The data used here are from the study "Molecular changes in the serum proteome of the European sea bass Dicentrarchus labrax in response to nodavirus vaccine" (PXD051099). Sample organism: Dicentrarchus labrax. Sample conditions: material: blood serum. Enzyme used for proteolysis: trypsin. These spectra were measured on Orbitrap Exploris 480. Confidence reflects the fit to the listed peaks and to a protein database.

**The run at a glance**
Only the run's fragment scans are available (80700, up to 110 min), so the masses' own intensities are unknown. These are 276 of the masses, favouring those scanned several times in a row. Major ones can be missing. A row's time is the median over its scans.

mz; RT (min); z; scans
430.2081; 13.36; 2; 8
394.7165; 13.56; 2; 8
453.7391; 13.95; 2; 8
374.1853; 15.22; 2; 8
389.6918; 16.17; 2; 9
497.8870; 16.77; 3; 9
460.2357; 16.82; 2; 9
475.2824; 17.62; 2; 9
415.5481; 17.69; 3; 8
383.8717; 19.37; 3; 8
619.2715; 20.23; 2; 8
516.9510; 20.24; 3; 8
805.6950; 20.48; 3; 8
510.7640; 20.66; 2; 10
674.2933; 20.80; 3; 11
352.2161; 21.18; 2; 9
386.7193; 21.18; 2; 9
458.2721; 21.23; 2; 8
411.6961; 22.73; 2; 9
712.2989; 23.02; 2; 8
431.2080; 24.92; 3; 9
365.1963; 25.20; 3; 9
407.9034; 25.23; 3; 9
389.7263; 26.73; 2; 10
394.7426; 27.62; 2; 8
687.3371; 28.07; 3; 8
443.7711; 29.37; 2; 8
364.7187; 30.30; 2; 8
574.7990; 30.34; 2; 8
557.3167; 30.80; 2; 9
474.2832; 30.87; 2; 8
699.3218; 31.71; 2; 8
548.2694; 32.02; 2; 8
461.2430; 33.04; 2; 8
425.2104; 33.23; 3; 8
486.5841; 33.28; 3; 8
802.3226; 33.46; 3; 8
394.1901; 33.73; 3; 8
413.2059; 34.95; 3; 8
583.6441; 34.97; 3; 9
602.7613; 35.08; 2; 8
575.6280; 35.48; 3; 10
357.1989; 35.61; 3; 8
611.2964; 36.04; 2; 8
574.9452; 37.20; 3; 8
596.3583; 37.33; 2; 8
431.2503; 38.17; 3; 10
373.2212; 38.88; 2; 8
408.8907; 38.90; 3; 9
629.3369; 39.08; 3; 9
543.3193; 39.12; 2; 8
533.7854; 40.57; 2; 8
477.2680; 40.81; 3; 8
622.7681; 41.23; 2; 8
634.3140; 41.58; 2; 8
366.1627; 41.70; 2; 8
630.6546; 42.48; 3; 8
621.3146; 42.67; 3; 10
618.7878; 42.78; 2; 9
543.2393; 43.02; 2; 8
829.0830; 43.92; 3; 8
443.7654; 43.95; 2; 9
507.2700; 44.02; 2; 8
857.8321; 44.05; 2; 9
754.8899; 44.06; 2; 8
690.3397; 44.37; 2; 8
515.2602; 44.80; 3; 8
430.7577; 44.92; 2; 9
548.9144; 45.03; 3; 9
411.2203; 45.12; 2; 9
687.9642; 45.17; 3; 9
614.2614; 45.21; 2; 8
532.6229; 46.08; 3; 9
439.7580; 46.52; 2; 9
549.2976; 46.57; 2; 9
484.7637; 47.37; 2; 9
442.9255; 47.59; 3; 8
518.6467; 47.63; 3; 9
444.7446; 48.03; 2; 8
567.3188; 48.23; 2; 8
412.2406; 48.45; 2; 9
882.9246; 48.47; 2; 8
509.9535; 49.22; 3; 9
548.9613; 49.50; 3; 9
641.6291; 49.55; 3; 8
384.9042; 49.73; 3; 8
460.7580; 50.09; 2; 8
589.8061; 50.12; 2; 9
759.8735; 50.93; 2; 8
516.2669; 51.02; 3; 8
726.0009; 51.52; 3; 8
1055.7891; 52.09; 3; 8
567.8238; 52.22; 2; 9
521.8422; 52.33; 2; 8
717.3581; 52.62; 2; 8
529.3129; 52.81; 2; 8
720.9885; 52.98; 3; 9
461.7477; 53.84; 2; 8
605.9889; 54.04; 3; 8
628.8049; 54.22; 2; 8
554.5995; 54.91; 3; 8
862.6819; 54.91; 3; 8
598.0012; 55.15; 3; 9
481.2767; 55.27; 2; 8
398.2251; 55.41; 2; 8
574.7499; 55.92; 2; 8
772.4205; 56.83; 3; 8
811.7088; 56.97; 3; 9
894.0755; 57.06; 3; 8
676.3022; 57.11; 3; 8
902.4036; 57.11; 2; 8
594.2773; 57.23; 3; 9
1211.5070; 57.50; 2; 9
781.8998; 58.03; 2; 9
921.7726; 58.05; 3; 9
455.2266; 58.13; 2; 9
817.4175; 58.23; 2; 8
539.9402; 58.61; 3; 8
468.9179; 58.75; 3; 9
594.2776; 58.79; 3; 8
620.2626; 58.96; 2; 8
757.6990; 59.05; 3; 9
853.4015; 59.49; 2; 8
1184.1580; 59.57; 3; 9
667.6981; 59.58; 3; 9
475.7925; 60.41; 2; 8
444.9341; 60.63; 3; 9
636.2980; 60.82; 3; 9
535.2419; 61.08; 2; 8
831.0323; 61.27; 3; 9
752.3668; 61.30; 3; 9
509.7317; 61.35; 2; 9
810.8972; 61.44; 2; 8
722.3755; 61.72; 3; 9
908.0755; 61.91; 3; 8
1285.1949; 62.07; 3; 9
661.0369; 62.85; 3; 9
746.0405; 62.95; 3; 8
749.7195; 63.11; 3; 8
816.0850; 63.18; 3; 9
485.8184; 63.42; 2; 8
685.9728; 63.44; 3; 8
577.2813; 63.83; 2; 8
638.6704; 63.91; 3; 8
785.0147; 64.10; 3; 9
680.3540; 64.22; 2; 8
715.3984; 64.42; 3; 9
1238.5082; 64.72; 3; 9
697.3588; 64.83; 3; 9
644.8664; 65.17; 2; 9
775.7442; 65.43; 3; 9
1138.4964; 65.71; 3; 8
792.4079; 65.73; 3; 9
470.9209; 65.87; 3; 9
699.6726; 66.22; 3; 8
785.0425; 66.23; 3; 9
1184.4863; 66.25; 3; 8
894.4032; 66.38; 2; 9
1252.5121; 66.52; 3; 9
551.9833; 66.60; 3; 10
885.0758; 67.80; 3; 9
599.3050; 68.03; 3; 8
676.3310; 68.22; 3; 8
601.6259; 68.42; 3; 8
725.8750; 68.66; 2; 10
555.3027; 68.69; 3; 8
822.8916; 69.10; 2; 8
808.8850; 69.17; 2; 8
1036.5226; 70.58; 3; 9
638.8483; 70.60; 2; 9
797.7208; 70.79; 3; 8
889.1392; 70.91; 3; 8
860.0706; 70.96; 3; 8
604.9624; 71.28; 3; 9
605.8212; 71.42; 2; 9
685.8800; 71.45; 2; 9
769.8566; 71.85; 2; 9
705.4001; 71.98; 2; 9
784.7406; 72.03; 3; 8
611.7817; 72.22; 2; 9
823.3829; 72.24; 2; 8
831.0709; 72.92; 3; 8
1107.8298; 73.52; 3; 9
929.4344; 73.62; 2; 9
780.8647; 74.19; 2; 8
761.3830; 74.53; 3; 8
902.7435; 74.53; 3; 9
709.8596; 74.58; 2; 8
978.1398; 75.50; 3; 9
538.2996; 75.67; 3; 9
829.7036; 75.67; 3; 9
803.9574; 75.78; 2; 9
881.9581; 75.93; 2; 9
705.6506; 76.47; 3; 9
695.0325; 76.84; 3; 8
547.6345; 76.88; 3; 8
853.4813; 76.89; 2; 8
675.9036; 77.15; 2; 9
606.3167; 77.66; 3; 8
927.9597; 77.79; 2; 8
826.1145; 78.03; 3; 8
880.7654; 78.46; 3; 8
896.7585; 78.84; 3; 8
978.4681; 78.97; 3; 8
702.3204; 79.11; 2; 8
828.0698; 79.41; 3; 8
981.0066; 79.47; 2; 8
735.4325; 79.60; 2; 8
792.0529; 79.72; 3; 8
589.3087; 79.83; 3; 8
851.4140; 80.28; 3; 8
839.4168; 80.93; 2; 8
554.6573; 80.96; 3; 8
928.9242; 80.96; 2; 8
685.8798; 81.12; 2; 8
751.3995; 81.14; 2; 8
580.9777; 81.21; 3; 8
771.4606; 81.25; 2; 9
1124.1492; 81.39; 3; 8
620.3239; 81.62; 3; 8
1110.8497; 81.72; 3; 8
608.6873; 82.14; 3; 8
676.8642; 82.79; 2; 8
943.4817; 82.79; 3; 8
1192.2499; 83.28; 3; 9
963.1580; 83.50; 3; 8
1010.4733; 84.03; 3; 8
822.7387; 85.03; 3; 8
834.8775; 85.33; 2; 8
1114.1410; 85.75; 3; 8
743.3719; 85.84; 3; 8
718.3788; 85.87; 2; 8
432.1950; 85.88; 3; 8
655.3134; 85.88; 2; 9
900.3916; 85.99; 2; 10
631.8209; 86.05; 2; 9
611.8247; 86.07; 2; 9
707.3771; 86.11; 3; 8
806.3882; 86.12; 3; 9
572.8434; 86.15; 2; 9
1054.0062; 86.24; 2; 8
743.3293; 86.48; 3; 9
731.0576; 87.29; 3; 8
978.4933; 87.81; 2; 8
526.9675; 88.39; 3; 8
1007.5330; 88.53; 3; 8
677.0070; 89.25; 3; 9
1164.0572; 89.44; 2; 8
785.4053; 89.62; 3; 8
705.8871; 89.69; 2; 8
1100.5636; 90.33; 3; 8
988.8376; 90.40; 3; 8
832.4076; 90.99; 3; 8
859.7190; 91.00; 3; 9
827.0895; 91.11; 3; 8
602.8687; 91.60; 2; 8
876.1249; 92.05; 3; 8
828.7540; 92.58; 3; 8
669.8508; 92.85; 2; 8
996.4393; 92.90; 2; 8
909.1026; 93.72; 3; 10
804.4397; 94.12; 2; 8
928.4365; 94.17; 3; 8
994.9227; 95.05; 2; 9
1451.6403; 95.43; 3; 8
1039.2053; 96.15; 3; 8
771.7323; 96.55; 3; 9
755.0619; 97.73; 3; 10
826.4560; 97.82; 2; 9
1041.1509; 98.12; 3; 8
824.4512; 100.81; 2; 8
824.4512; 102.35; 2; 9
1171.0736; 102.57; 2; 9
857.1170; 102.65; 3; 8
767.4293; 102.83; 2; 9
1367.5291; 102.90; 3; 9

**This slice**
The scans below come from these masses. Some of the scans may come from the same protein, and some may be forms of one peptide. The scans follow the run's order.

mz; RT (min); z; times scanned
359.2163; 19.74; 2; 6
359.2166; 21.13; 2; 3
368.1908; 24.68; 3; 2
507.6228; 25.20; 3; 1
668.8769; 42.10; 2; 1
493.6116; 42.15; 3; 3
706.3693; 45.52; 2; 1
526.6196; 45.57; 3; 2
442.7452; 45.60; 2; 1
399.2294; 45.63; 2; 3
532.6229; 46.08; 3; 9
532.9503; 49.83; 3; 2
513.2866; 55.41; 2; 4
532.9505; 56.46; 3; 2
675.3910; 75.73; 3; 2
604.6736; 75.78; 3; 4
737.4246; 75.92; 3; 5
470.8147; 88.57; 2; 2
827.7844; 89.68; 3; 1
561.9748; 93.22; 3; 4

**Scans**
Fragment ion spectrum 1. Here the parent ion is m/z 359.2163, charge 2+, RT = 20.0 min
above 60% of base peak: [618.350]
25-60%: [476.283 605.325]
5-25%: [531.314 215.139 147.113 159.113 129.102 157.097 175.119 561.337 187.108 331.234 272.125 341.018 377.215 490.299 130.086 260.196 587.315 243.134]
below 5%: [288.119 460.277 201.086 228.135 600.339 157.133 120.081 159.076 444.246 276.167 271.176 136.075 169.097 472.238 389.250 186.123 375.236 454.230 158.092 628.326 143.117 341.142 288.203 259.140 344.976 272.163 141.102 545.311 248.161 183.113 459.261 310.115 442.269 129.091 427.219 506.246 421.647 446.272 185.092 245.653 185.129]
Peptide: VGALTTR (confidence 0.99)
Source protein: Complement component c3-1 (C3, F8R8R0)
Peak labels: 129.102 -> a2, 157.097 -> b2, 158.092 -> y1-NH3, 175.119 -> y1, 228.135 -> b3, 245.653 -> y4²⁺, 259.140 -> y2-NH3, 272.163 -> y5-H2O²⁺, 276.167 -> y2, 377.215 -> y3, 442.269 -> b5, 490.299 -> y4, 561.337 -> y5

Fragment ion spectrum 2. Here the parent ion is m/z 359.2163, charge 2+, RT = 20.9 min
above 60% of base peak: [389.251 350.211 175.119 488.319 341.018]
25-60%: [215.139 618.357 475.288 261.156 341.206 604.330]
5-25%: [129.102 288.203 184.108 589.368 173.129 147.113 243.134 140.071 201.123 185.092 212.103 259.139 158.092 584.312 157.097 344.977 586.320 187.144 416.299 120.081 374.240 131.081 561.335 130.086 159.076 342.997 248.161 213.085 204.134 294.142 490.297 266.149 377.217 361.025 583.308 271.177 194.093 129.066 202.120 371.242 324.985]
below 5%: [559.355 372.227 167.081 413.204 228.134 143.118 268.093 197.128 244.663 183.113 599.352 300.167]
The same precursor as scan 1. Shared peaks include scan 1's b2, b3, y1, y3, y4 and y5.
Peptide: VGALTTR (confidence 0.95)
Source protein: Complement component c3-1 (C3, F8R8R0)
Peak labels: 129.102 -> a2, 157.097 -> b2, 158.092 -> y1-NH3, 175.119 -> y1, 228.134 -> b3, 259.139 -> y2-NH3, 350.211 -> precursor-H2O²⁺, 377.217 -> y3, 490.297 -> y4, 561.335 -> y5, 618.357 -> y6

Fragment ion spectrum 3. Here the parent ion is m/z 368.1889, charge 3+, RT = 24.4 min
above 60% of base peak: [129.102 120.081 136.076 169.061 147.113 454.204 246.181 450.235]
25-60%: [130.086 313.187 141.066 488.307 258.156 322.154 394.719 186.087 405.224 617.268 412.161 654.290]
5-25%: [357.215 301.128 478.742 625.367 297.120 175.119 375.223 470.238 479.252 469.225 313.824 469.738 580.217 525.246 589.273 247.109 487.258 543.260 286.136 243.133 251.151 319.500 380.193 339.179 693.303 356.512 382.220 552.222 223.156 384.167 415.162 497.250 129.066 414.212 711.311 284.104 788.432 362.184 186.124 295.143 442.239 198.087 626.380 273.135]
Peptide: EGQYHIEVK (confidence 0.99)
Source protein: Complement component c3-1 (C3, F8R8R0)
Peak labels: 129.102 -> y1-H2O, 130.086 -> y1-NH3, 136.076 -> imm Y, 147.113 -> y1, 169.061 -> b2-H2O, 186.087 -> GQ internal, 223.156 -> HI-CO internal, 243.133 -> IE internal, 246.181 -> y2, 251.151 -> HI internal, 273.135 -> YH-CO internal, 297.120 -> b3-H2O, 301.128 -> YH internal, 313.187 -> y5²⁺, 357.215 -> y3-H2O, 362.184 -> precursor-H2O³⁺, 375.223 -> y3, 380.193 -> HIE internal, 394.719 -> y6²⁺, 414.212 -> YHI internal, 450.235 -> y7-NH3²⁺, 478.742 -> y8-NH3²⁺, 487.258 -> y8²⁺, 488.307 -> y4, 543.260 -> YHIE internal, 625.367 -> y5, 711.311 -> b6-NH3, 788.432 -> y6

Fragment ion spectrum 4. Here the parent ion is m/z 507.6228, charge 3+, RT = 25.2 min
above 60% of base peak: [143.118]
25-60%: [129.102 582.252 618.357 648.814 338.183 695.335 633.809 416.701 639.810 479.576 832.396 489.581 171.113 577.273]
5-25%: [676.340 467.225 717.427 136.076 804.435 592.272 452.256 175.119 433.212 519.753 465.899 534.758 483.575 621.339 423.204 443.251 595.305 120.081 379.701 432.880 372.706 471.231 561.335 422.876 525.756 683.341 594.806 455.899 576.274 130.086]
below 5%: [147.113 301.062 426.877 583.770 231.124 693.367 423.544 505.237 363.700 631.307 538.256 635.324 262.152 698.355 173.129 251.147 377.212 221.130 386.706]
Against scan 1, the neutral mass is about 803.43 Da heavier. Recurring here: scan 1's y1, y3 and y5.
Peptide: YRQEVKVGALTTR (confidence 0.99)
Source protein: Complement component c3-1 (C3, F8R8R0)
Peak labels: 136.076 -> imm Y, 175.119 -> y1, 377.212 -> y3, 443.251 -> b7-H2O²⁺, 452.256 -> b7²⁺, 561.335 -> y5, 577.273 -> b4, 618.357 -> y6, 676.340 -> b5, 717.427 -> y7, 804.435 -> b6

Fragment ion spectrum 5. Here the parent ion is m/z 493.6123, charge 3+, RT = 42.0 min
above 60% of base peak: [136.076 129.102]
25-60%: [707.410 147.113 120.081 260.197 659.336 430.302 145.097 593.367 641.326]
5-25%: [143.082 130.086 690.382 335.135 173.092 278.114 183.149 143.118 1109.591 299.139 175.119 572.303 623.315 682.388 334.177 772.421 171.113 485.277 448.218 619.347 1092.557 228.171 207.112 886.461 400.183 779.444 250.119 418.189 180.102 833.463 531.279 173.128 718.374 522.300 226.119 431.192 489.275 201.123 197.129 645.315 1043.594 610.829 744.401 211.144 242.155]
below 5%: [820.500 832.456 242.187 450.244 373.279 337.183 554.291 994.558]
Peptide: AAVKDSSLNYGILK (confidence 0.99)
Source protein: Complement component c3-1 (C3, F8R8R0)
Peak labels: 129.102 -> y1-H2O, 130.086 -> y1-NH3, 136.076 -> imm Y, 143.082 -> b2, 143.118 -> AV-CO internal, 147.113 -> y1, 171.113 -> AV internal, 173.128 -> SL-CO internal, 201.123 -> SL internal, 228.171 -> VK internal, 242.187 -> y2-H2O, 250.119 -> NY-CO internal, 260.197 -> y2, 278.114 -> NY internal, 334.177 -> YGI internal, 335.135 -> NYG internal, 373.279 -> y3, 430.302 -> y4, 448.218 -> LNYG internal, 485.277 -> b5, 554.291 -> b6-H2O, 572.303 -> b6, 593.367 -> y5, 610.829 -> y11-NH3²⁺, 619.347 -> y11²⁺, 641.326 -> b7-H2O, 659.336 -> b7, 690.382 -> y6-NH3, 707.410 -> y6, 772.421 -> b8, 820.500 -> y7, 886.461 -> b9, 994.558 -> y9, 1092.557 -> y10-NH3, 1109.591 -> y10

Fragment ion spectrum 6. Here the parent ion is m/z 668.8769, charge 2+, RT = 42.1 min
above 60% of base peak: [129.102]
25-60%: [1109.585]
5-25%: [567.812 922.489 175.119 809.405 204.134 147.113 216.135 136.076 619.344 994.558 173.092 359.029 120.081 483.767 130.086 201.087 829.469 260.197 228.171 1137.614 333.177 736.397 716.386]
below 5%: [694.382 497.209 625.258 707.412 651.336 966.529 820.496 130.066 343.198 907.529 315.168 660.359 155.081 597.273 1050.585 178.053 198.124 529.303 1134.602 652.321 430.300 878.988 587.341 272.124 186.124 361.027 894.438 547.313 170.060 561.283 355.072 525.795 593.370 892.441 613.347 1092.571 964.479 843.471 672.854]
Against scan 5, this peptide measures about 142.08 Da lighter. The peaks in common include that scan's y2, y4, y5, y6, y7, y9, y10 and y11²⁺. Moved by the same mass: that scan's b5 to 343.198 (b3 here).
Peptide: VKDSSLNYGILK (confidence 0.99)
Source protein: Complement component c3-1 (C3, F8R8R0)
Peak labels: 129.102 -> y1-H2O, 130.086 -> y1-NH3, 136.076 -> imm Y, 147.113 -> y1, 228.171 -> b2, 260.197 -> y2, 315.168 -> SLN internal, 343.198 -> b3, 430.300 -> y4, 593.370 -> y5, 619.344 -> y11²⁺, 660.359 -> precursor-NH3²⁺, 707.412 -> y6, 820.496 -> y7, 907.529 -> y8, 964.479 -> b9, 994.558 -> y9, 1109.585 -> y10

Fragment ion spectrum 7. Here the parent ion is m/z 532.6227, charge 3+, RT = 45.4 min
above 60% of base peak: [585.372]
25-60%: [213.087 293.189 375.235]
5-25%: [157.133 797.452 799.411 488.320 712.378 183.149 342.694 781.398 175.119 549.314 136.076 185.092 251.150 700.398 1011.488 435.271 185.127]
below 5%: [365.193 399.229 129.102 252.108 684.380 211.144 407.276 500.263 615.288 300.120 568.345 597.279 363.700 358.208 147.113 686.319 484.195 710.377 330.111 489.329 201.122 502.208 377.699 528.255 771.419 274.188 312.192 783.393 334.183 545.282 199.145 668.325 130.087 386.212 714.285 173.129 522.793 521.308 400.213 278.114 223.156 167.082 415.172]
Peptide: AILHNYSPDPITVR (confidence 0.99)
Source protein: Complement component c3-1 (C3, F8R8R0)
Peak labels: 136.076 -> imm Y, 157.133 -> a2, 167.082 -> SP-H2O internal, 173.129 -> TV-CO internal, 175.119 -> y1, 183.149 -> PI-CO internal, 185.092 -> SP internal, 185.127 -> b2, 201.122 -> TV internal, 211.144 -> PI internal, 213.087 -> PD internal, 223.156 -> LH-CO internal, 251.150 -> LH internal, 252.108 -> HN internal, 274.188 -> y2, 278.114 -> NY internal, 293.189 -> y5²⁺, 300.120 -> SPD internal, 312.192 -> PIT internal, 358.208 -> y3-NH3, 365.193 -> LHN internal, 375.235 -> y3, 399.229 -> y7²⁺, 407.276 -> a4, 415.172 -> HNY internal, 435.271 -> b4, 488.320 -> y4, 502.208 -> HNYS internal, 528.255 -> LHNY internal, 549.314 -> b5, 568.345 -> y5-NH3, 585.372 -> y5, 684.380 -> a6, 700.398 -> y6, 712.378 -> b6, 771.419 -> a7, 781.398 -> b7-H2O, 797.452 -> y7, 799.411 -> b7, 1011.488 -> b9

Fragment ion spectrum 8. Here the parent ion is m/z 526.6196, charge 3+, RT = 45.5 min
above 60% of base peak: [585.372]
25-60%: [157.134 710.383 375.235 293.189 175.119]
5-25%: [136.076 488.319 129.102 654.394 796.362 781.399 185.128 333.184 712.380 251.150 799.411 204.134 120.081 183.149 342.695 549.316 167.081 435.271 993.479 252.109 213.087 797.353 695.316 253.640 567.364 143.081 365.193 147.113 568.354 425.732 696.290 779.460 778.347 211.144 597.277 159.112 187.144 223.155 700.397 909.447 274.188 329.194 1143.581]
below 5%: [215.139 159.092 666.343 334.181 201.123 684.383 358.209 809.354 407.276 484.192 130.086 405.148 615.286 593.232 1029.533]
Peptide: AILHNYS[Dehydrated]PDPITVR (confidence 0.40); AILHNYSPD[Dehydrated]PITVR (confidence 0.35); other (confidence 0.25)
These differ only in where the modification sits.
Source protein: Complement component c3-1 (C3, F8R8R0), if the peptide is right
Peak labels for the first candidate: 136.076 -> imm Y, 157.134 -> a2, 167.081 -> S[Dehydrated]P internal, 175.119 -> y1, 183.149 -> PI-CO internal, 185.128 -> b2, 187.144 -> IT-CO internal, 201.123 -> TV internal, 211.144 -> PI internal, 213.087 -> PD internal, 215.139 -> IT internal, 223.155 -> LH-CO internal, 251.150 -> LH internal, 252.109 -> HN internal, 274.188 -> y2, 293.189 -> y5²⁺, 358.209 -> y3-NH3, 365.193 -> LHN internal, 375.235 -> y3, 407.276 -> a4, 435.271 -> b4, 484.192 -> HNYS[Dehydrated] internal, 488.319 -> y4, 549.316 -> b5, 567.364 -> y5-H2O, 585.372 -> y5, 684.383 -> a6, 700.397 -> y6, 712.380 -> b6, 781.399 -> b7, 993.479 -> b9, 1029.533 -> y9, 1143.581 -> y10

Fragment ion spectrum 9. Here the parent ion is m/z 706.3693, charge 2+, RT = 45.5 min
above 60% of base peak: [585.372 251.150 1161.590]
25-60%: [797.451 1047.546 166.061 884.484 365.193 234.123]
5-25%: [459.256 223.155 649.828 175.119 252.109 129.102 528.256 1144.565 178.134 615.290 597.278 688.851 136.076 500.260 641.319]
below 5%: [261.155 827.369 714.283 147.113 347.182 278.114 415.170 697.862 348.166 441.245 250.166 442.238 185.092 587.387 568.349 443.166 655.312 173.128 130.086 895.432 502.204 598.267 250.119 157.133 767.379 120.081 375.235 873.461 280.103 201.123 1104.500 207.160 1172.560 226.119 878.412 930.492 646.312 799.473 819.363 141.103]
Compared with scan 7, the neutral mass is about 184.12 Da lighter. The peaks in common include scan 7's y1, y3, y5 and y7. Moved by the same mass: that scan's b4 to 251.150 (b2 here), b5 to 365.193 (b3 here), b6 to 528.256 (b4 here), b7 to 615.290 (b5 here), b9 to 827.369 (b7 here).
Peptide: LHNYSPDPITVR (confidence 0.99)
Source protein: Complement component c3-1 (C3, F8R8R0)
Peak labels: 136.076 -> imm Y, 173.128 -> TV-CO internal, 175.119 -> y1, 185.092 -> SP internal, 201.123 -> TV internal, 223.155 -> a2, 250.119 -> NY-CO internal, 251.150 -> b2, 252.109 -> HN internal, 278.114 -> NY internal, 347.182 -> b3-H2O, 348.166 -> b3-NH3, 365.193 -> b3, 375.235 -> y3, 415.170 -> HNY internal, 500.260 -> a4, 502.204 -> HNYS internal, 528.256 -> b4, 568.349 -> y5-NH3, 585.372 -> y5, 597.278 -> b5-H2O, 598.267 -> b5-NH3, 615.290 -> b5, 641.319 -> y11-NH3²⁺, 649.828 -> y11²⁺, 697.862 -> precursor-NH3²⁺, 797.451 -> y7, 827.369 -> b7, 884.484 -> y8, 1047.546 -> y9, 1144.565 -> y10-NH3, 1161.590 -> y10

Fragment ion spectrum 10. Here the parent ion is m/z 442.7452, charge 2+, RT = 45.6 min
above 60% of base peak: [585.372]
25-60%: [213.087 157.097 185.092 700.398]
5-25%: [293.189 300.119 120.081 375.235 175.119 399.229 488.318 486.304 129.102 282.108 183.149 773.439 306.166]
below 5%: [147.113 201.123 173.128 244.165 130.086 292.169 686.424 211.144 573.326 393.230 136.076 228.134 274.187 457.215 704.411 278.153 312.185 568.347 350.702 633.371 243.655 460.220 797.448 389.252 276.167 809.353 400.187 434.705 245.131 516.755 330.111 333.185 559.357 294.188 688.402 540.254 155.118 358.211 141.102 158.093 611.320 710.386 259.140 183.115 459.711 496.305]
Against scan 9, this peptide measures about 527.25 Da lighter. Shared peaks include that scan's y1, y3, y5 and y7. Shifted by that mass: scan 9's b7 to 300.119 (b3 here).
Peptide: SPDPITVR (confidence 0.99)
Source protein: Complement component c3-1 (C3, F8R8R0)
Peak labels: 157.097 -> a2, 158.093 -> y1-NH3, 173.128 -> TV-CO internal, 175.119 -> y1, 183.149 -> PI-CO internal, 185.092 -> b2, 201.123 -> TV internal, 211.144 -> PI internal, 213.087 -> PD internal, 274.187 -> y2, 282.108 -> b3-H2O, 293.189 -> y5²⁺, 300.119 -> b3, 350.702 -> y6²⁺, 358.211 -> y3-NH3, 375.235 -> y3, 399.229 -> y7²⁺, 488.318 -> y4, 568.347 -> y5-NH3, 585.372 -> y5, 700.398 -> y6, 797.448 -> y7

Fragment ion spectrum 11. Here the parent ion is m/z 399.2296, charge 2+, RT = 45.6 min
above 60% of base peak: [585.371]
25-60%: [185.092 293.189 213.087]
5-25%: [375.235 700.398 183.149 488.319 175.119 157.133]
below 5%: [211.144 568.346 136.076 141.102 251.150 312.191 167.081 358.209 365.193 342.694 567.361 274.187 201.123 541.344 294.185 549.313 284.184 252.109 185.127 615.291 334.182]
Against scan 10, this peptide measures about 87.03 Da lighter. Recurring here: that scan's y1, y2, y3, y4, y5, y5²⁺ and y6. Shifted by that mass: that scan's b3 to 213.087 (b2 here).
Peptide: PDPITVR (confidence 0.99)
Source protein: Complement component c3-1 (C3, F8R8R0)
Peak labels: 175.119 -> y1, 183.149 -> PI-CO internal, 185.092 -> a2, 201.123 -> TV internal, 211.144 -> PI internal, 213.087 -> b2, 274.187 -> y2, 284.184 -> y5-H2O²⁺, 293.189 -> y5²⁺, 312.191 -> PIT internal, 358.209 -> y3-NH3, 375.235 -> y3, 488.319 -> y4, 567.361 -> y5-H2O, 568.346 -> y5-NH3, 585.371 -> y5, 700.398 -> y6

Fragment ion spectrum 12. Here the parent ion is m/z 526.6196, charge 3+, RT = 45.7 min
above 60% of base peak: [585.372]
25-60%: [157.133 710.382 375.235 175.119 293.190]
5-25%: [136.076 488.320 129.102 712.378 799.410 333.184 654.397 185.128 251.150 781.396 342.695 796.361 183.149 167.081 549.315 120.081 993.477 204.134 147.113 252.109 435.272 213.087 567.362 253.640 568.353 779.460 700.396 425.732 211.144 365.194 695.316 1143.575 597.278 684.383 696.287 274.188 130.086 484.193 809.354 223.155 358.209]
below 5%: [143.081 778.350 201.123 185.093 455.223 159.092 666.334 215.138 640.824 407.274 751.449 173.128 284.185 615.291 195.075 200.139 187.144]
Peptide: AILHNYS[Dehydrated]PDPITVR (confidence 0.40); AILHNYSPD[Dehydrated]PITVR (confidence 0.35); other (confidence 0.25)
These differ only in where the modification sits.
Source protein: Complement component c3-1 (C3, F8R8R0), if the peptide is right
Peak labels for the first candidate: 136.076 -> imm Y, 157.133 -> a2, 167.081 -> S[Dehydrated]P internal, 173.128 -> TV-CO internal, 175.119 -> y1, 183.149 -> PI-CO internal, 185.093 -> PD-CO internal, 185.128 -> b2, 187.144 -> IT-CO internal, 201.123 -> TV internal, 211.144 -> PI internal, 213.087 -> PD internal, 215.138 -> IT internal, 223.155 -> LH-CO internal, 251.150 -> LH internal, 252.109 -> HN internal, 274.188 -> y2, 284.185 -> y5-H2O²⁺, 293.190 -> y5²⁺, 358.209 -> y3-NH3, 365.194 -> LHN internal, 375.235 -> y3, 407.274 -> a4, 435.272 -> b4, 484.193 -> HNYS[Dehydrated] internal, 488.320 -> y4, 549.315 -> b5, 567.362 -> y5-H2O, 585.372 -> y5, 640.824 -> y11²⁺, 684.383 -> a6, 700.396 -> y6, 712.378 -> b6, 781.396 -> b7, 993.477 -> b9, 1143.575 -> y10

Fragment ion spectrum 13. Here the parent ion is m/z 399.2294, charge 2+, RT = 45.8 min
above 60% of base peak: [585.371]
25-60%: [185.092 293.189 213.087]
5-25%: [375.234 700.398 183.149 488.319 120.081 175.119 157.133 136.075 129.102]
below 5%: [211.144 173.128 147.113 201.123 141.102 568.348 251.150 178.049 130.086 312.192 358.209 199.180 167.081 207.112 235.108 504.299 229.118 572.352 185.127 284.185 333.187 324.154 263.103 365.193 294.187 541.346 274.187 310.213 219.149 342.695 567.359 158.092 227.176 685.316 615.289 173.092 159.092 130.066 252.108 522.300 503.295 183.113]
Same precursor as scan 11 and at about the same time. The peaks in common include that scan's b2, y1, y2, y3, y4, y5, y5²⁺ and y6.
Peptide: PDPITVR (confidence 0.99)
Source protein: Complement component c3-1 (C3, F8R8R0)
Peak labels: 158.092 -> y1-NH3, 173.128 -> TV-CO internal, 175.119 -> y1, 183.113 -> TV-H2O internal, 183.149 -> PI-CO internal, 185.092 -> a2, 201.123 -> TV internal, 211.144 -> PI internal, 213.087 -> b2, 274.187 -> y2, 284.185 -> y5-H2O²⁺, 293.189 -> y5²⁺, 312.192 -> PIT internal, 358.209 -> y3-NH3, 375.234 -> y3, 488.319 -> y4, 567.359 -> y5-H2O, 568.348 -> y5-NH3, 585.371 -> y5, 700.398 -> y6

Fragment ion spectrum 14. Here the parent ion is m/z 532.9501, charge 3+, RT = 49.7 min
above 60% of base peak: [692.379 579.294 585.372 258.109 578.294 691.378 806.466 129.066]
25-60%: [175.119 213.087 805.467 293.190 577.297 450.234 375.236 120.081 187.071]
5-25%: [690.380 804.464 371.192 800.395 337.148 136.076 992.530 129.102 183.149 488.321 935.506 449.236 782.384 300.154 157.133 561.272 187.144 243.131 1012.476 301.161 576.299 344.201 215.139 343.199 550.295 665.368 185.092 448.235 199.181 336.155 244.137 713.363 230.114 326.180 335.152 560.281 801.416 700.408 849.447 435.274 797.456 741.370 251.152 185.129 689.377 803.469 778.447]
Against scan 7, the neutral mass is about 0.98 Da heavier. The peaks in common include scan 7's b4, y1, y3, y4, y5, y5²⁺, y6 and y7. Moved by the same mass: that scan's b5 to 550.295, b6 to 713.363, b7 to 800.395, b9 to 1012.476.
Peptide: AILHN[Deamidated]YSPDPITVR (confidence 0.98)
Source protein: Complement component c3-1 (C3, F8R8R0)
Peak labels: 136.076 -> imm Y, 157.133 -> a2, 175.119 -> y1, 185.129 -> b2, 293.190 -> y5²⁺, 375.236 -> y3, 435.274 -> b4, 488.321 -> y4, 550.295 -> b5, 585.372 -> y5, 700.408 -> y6, 713.363 -> b6, 782.384 -> b7-H2O, 797.456 -> y7, 800.395 -> b7, 1012.476 -> b9

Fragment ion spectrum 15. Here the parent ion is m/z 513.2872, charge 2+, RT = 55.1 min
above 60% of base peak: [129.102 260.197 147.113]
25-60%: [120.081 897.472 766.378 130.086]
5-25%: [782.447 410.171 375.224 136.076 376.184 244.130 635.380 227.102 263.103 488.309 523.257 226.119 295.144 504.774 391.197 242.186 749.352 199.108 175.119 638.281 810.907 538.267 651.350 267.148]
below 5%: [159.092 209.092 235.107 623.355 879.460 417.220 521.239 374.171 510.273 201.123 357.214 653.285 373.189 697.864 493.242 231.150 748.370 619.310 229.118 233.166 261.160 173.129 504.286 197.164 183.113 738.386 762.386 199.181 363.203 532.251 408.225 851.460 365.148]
Peptide: KDFFIDLK (confidence 0.99)
Source protein: Complement component c3-1 (C3, F8R8R0)
Peak labels: 120.081 -> imm F, 129.102 -> y1-H2O, 130.086 -> y1-NH3, 147.113 -> y1, 201.123 -> ID-CO internal, 226.119 -> b2-H2O, 227.102 -> b2-NH3, 229.118 -> ID internal, 233.166 -> FI-CO internal, 235.107 -> DF-CO internal, 242.186 -> y2-H2O, 244.130 -> b2, 260.197 -> y2, 261.160 -> FI internal, 263.103 -> DF internal, 267.148 -> FF-CO internal, 295.144 -> FF internal, 357.214 -> y3-H2O, 363.203 -> a3, 373.189 -> b3-H2O, 374.171 -> b3-NH3, 375.224 -> y3, 391.197 -> b3, 410.171 -> DFF internal, 488.309 -> y4, 504.286 -> precursor-H2O²⁺, 504.774 -> precursor-NH3²⁺, 510.273 -> a4, 521.239 -> b4-NH3, 523.257 -> DFFI internal, 538.267 -> b4, 623.355 -> a5, 635.380 -> y5, 651.350 -> b5, 738.386 -> a6, 748.370 -> b6-H2O, 749.352 -> b6-NH3, 766.378 -> b6, 782.447 -> y6, 879.460 -> b7, 897.472 -> y7

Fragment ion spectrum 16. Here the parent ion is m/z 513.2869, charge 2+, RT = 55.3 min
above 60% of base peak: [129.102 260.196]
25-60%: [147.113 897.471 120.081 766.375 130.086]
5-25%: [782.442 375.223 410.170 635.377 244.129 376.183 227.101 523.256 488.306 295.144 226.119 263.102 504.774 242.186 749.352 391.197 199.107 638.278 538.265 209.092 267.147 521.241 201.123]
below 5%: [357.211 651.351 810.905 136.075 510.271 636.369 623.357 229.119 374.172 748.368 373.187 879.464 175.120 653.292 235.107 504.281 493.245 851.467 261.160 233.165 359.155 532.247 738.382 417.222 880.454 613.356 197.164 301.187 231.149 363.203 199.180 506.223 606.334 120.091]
The same precursor as scan 15 and at about the same time. The peaks in common include scan 15's b7, y1, y2, y3, y4, y5, y6 and y7.
Peptide: KDFFIDLK (confidence 0.99)
Source protein: Complement component c3-1 (C3, F8R8R0)
Peak labels: 120.081 -> imm F, 129.102 -> y1-H2O, 130.086 -> y1-NH3, 147.113 -> y1, 201.123 -> ID-CO internal, 226.119 -> b2-H2O, 227.101 -> b2-NH3, 229.119 -> ID internal, 233.165 -> FI-CO internal, 235.107 -> DF-CO internal, 242.186 -> y2-H2O, 244.129 -> b2, 260.196 -> y2, 261.160 -> FI internal, 263.102 -> DF internal, 267.147 -> FF-CO internal, 295.144 -> FF internal, 357.211 -> y3-H2O, 363.203 -> a3, 373.187 -> b3-H2O, 374.172 -> b3-NH3, 375.223 -> y3, 376.183 -> FID internal, 391.197 -> b3, 410.170 -> DFF internal, 488.306 -> y4, 504.281 -> precursor-H2O²⁺, 504.774 -> precursor-NH3²⁺, 510.271 -> a4, 521.241 -> b4-NH3, 523.256 -> DFFI internal, 538.265 -> b4, 623.357 -> a5, 635.377 -> y5, 651.351 -> b5, 738.382 -> a6, 748.368 -> b6-H2O, 749.352 -> b6-NH3, 766.375 -> b6, 782.442 -> y6, 851.467 -> a7, 879.464 -> b7, 897.471 -> y7

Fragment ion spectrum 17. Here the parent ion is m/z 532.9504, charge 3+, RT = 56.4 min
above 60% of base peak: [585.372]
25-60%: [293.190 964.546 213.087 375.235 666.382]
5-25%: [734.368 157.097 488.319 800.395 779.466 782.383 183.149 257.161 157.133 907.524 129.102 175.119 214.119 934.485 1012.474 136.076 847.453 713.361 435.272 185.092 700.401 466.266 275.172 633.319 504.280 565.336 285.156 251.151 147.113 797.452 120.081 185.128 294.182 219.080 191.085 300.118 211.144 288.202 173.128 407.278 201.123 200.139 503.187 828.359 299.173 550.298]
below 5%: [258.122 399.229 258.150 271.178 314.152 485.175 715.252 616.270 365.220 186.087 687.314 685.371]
The same precursor as scan 14, but 7 min later. Shared peaks include scan 14's b9, y1, y3, y4, y5, y5²⁺, y6 and y7.
Peptide: AILHN[Deamidated]YSPDPITVR (confidence 0.99)
Source protein: Complement component c3-1 (C3, F8R8R0)
Peak labels: 136.076 -> imm Y, 157.097 -> SP-CO internal, 157.133 -> a2, 173.128 -> TV-CO internal, 175.119 -> y1, 183.149 -> PI-CO internal, 185.092 -> SP internal, 185.128 -> b2, 201.123 -> TV internal, 211.144 -> PI internal, 213.087 -> PD internal, 251.151 -> LH internal, 257.161 -> y2-NH3, 293.190 -> y5²⁺, 300.118 -> SPD internal, 375.235 -> y3, 399.229 -> y7²⁺, 407.278 -> a4, 435.272 -> b4, 488.319 -> y4, 503.187 -> HN[Deamidated]YS internal, 550.298 -> b5, 585.372 -> y5, 685.371 -> a6, 700.401 -> y6, 713.361 -> b6, 782.383 -> b7-H2O, 797.452 -> y7, 800.395 -> b7, 1012.474 -> b9

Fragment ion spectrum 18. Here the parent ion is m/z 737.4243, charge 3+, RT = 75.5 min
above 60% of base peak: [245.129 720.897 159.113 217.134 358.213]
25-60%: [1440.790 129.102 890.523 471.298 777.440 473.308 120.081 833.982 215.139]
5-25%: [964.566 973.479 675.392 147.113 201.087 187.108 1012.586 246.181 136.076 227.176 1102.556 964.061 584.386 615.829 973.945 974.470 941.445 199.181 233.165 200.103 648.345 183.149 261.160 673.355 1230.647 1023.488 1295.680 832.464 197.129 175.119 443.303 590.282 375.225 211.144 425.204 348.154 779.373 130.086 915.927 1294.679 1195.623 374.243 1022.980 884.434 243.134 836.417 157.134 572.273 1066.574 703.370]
Against scan 3, the neutral mass is about 1107.71 Da heavier. The peaks in common include scan 3's y1, y2 and y3.
Peptide: SVPFIIIPIKEGQYHIEVK (confidence 0.99)
Source protein: Complement component c3-1 (C3, F8R8R0)
Peak labels: 120.081 -> imm F, 129.102 -> y1-H2O, 130.086 -> y1-NH3, 136.076 -> imm Y, 147.113 -> y1, 159.113 -> a2, 187.108 -> b2, 246.181 -> y2, 358.213 -> PFI internal, 374.243 -> FII internal, 375.225 -> y3, 471.298 -> PFII internal, 584.386 -> PFIII internal, 615.829 -> y10²⁺, 675.392 -> y17³⁺, 720.897 -> y12²⁺, 777.440 -> y13²⁺, 833.982 -> y14²⁺, 890.523 -> y15²⁺, 964.061 -> y16²⁺, 964.566 -> y16²⁺+i, 1012.586 -> y17²⁺, 1102.556 -> y9, 1230.647 -> y10, 1440.790 -> y12

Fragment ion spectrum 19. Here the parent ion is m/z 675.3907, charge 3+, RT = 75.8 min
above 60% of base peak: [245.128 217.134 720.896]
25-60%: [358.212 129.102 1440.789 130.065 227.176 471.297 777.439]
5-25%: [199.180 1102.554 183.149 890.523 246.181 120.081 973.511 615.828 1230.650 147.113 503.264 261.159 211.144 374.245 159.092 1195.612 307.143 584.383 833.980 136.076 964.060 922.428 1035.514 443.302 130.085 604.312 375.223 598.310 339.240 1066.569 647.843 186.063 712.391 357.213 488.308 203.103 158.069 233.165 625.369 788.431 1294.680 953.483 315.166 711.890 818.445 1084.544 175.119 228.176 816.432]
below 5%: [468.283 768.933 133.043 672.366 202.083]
Compared with scan 18, this peptide measures about 186.10 Da lighter. Recurring here: that scan's y10, y10²⁺, y12, y12²⁺, y13²⁺, y14²⁺, y15²⁺ and y16²⁺.
Peptide: PFIIIPIKEGQYHIEVK (confidence 0.99)
Source protein: Complement component c3-1 (C3, F8R8R0)
Peak labels: 120.081 -> imm F, 129.102 -> y1-H2O, 130.085 -> y1-NH3, 136.076 -> imm Y, 147.113 -> y1, 183.149 -> IP-CO internal, 199.180 -> II-CO internal, 211.144 -> IP internal, 217.134 -> a2, 227.176 -> II internal, 228.176 -> II internal+i, 233.165 -> FI-CO internal, 245.128 -> b2, 246.181 -> y2, 261.159 -> FI internal, 315.166 -> KEG internal, 339.240 -> PIK internal, 357.213 -> y3-H2O, 358.212 -> b3, 374.245 -> FII internal, 375.223 -> y3, 443.302 -> a4, 468.283 -> PIKE internal, 471.297 -> b4, 488.308 -> y4, 584.383 -> b5, 615.828 -> y10²⁺, 625.369 -> y5, 672.366 -> y11²⁺, 711.890 -> y12-H2O²⁺, 712.391 -> y12-H2O²⁺+i, 720.896 -> y12²⁺, 768.933 -> b13²⁺, 777.439 -> y13²⁺, 788.431 -> y6, 833.980 -> y14²⁺, 890.523 -> y15²⁺, 964.060 -> y16²⁺, 973.511 -> y8, 1084.544 -> y9-H2O, 1102.554 -> y9, 1230.650 -> y10, 1440.789 -> y12

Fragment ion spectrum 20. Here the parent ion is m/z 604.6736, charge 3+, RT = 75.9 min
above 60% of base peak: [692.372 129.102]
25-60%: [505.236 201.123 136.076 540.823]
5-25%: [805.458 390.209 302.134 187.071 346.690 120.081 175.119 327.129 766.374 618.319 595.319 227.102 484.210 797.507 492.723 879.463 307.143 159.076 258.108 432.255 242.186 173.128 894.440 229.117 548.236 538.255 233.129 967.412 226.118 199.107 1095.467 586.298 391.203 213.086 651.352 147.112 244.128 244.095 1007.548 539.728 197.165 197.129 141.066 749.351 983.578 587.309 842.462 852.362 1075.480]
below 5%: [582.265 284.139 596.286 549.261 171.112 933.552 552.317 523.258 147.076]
Against scan 15, this peptide measures about 786.44 Da heavier. The peaks in common include scan 15's b2, b3, b5, b6 and b7. Shifted by that mass: scan 15's y1 to 933.552 (y8 here).
Peptide: KDFFIDLKLPYSAVR (confidence 0.99)
Source protein: Complement component c3-1 (C3, F8R8R0)
Peak labels: 120.081 -> imm F, 136.076 -> imm Y, 175.119 -> y1, 226.118 -> b2-H2O, 227.102 -> b2-NH3, 244.128 -> b2, 346.690 -> y6²⁺, 391.203 -> b3, 432.255 -> y4, 523.258 -> DFFI internal, 552.317 -> b9-NH3²⁺, 595.319 -> y5, 651.352 -> b5, 692.372 -> y6, 749.351 -> b6-NH3, 766.374 -> b6, 805.458 -> y7, 842.462 -> y14²⁺, 879.463 -> b7, 933.552 -> y8, 1007.548 -> b8

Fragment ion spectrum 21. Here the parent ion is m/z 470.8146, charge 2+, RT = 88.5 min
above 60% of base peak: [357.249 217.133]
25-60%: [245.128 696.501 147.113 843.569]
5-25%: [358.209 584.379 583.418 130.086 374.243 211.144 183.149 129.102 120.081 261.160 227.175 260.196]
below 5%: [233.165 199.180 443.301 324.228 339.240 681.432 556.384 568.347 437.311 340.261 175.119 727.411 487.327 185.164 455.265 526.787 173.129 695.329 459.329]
Compared with scan 19, this peptide measures about 1083.54 Da lighter. The peaks in common include that scan's b2, b3, b5 and y1. Shifted by that mass: that scan's y12 to 357.249 (y3 here).
Peptide: PFIIIPIK (confidence 0.99)
Source protein: Complement component c3-1 (C3, F8R8R0)
Peak labels: 120.081 -> imm F, 129.102 -> y1-H2O, 130.086 -> y1-NH3, 147.113 -> y1, 183.149 -> IP-CO internal, 199.180 -> II-CO internal, 211.144 -> IP internal, 217.133 -> a2, 227.175 -> II internal, 233.165 -> FI-CO internal, 245.128 -> b2, 260.196 -> y2, 261.160 -> FI internal, 324.228 -> IIP internal, 339.240 -> y3-H2O, 340.261 -> III internal, 357.249 -> y3, 358.209 -> b3, 374.243 -> FII internal, 437.311 -> IIIP internal, 487.327 -> FIII internal, 556.384 -> a5, 583.418 -> y5, 584.379 -> b5, 681.432 -> b6, 696.501 -> y6, 843.569 -> y7

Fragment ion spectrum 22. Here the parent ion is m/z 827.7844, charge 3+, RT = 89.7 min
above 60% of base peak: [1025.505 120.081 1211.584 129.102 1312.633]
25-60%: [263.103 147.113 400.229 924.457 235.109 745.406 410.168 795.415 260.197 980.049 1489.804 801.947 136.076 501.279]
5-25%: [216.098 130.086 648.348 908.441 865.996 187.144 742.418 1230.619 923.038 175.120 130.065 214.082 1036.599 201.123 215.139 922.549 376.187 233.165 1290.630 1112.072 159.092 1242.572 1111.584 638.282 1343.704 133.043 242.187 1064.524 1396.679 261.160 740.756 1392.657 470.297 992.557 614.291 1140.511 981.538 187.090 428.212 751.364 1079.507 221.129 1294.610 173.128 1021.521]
Peptide: DFFIDLKLPYSAVRGEQLEIK (confidence 0.90)
Source protein: Complement component c3-1 (C3, F8R8R0)
Peak labels: 120.081 -> imm F, 129.102 -> y1-H2O, 130.086 -> y1-NH3, 136.076 -> imm Y, 147.113 -> y1, 235.109 -> a2, 242.187 -> y2-H2O, 260.197 -> y2, 263.103 -> b2, 376.187 -> FID internal, 410.168 -> b3, 428.212 -> GEQL internal, 470.297 -> IDLK internal, 638.282 -> b5, 745.406 -> y13²⁺, 751.364 -> b6, 801.947 -> y14²⁺, 865.996 -> y15²⁺, 922.549 -> y16²⁺, 980.049 -> y17²⁺, 992.557 -> b8, 1036.599 -> y18²⁺, 1111.584 -> b19²⁺, 1489.804 -> y13

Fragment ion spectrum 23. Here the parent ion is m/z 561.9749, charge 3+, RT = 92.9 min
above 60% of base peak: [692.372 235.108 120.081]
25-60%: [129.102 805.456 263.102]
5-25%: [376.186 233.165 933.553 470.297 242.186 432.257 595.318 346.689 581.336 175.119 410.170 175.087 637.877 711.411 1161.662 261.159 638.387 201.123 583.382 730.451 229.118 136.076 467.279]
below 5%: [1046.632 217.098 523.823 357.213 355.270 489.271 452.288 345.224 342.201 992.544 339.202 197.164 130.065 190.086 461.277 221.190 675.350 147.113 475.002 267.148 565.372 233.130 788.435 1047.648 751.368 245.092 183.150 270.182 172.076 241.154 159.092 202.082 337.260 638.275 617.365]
Against scan 20, this peptide measures about 128.10 Da lighter. Shared peaks include scan 20's y1, y4, y5, y6, y6²⁺, y7 and y8. Shifted by that mass: scan 20's b3 to 263.102 (b2 here), b6 to 638.275 (b5 here), b7 to 751.368 (b6 here).
Peptide: DFFIDLKLPYSAVR (confidence 0.99)
Source protein: Complement component c3-1 (C3, F8R8R0)
Peak labels: 120.081 -> imm F, 136.076 -> imm Y, 175.119 -> y1, 201.123 -> ID-CO internal, 229.118 -> ID internal, 233.165 -> FI-CO internal, 235.108 -> a2, 242.186 -> LK internal, 245.092 -> b2-H2O, 261.159 -> FI internal, 263.102 -> b2, 342.201 -> IDL internal, 345.224 -> y3, 346.689 -> y6²⁺, 355.270 -> LKL internal, 357.213 -> DLK internal, 376.186 -> FID internal, 410.170 -> b3, 432.257 -> y4, 467.279 -> y8²⁺, 470.297 -> IDLK internal, 489.271 -> FIDL internal, 523.823 -> y9²⁺, 581.336 -> y10²⁺, 595.318 -> y5, 637.877 -> y11²⁺, 638.275 -> b5, 675.350 -> y6-NH3, 692.372 -> y6, 711.411 -> y12²⁺, 751.368 -> b6, 788.435 -> y7-NH3, 805.456 -> y7, 933.553 -> y8, 992.544 -> b8, 1046.632 -> y9, 1161.662 -> y10

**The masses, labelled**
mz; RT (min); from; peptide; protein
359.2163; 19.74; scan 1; VGALTTR; Complement component c3-1 (F8R8R0)
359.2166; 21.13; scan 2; VGALTTR; Complement component c3-1 (F8R8R0)
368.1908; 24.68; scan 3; EGQYHIEVK; Complement component c3-1 (F8R8R0)
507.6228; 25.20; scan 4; YRQEVKVGALTTR; Complement component c3-1 (F8R8R0)
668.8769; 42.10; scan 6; VKDSSLNYGILK; Complement component c3-1 (F8R8R0)
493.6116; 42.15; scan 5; AAVKDSSLNYGILK; Complement component c3-1 (F8R8R0)
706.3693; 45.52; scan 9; LHNYSPDPITVR; Complement component c3-1 (F8R8R0)
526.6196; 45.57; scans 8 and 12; AILHNYS[Dehydrated]PDPITVR (only a guess); Complement component c3-1 (F8R8R0), if the peptide is right
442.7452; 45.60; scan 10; SPDPITVR; Complement component c3-1 (F8R8R0)
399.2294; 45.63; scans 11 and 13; PDPITVR; Complement component c3-1 (F8R8R0)
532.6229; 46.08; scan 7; AILHNYSPDPITVR; Complement component c3-1 (F8R8R0)
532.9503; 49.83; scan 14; AILHN[Deamidated]YSPDPITVR; Complement component c3-1 (F8R8R0)
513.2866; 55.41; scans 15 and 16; KDFFIDLK; Complement component c3-1 (F8R8R0)
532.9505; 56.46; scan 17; AILHN[Deamidated]YSPDPITVR; Complement component c3-1 (F8R8R0)
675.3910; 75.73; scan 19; PFIIIPIKEGQYHIEVK; Complement component c3-1 (F8R8R0)
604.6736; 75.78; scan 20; KDFFIDLKLPYSAVR; Complement component c3-1 (F8R8R0)
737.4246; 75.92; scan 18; SVPFIIIPIKEGQYHIEVK; Complement component c3-1 (F8R8R0)
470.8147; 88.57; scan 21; PFIIIPIK; Complement component c3-1 (F8R8R0)
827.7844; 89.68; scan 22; DFFIDLKLPYSAVRGEQLEIK; Complement component c3-1 (F8R8R0)
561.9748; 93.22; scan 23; DFFIDLKLPYSAVR; Complement component c3-1 (F8R8R0)

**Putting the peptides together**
- Scans 1, 2, 3, 4, 5, 6, 7, 9, 10, 11, 13, 14, 15, 16, 17, 18, 19, 20, 21, 22 and 23: 16 peptides of Complement component c3-1 (C3, F8R8R0). These scans cover residues 818-853 and 872-917 of its 1653 residues. Scans 8 and 12 may belong here too.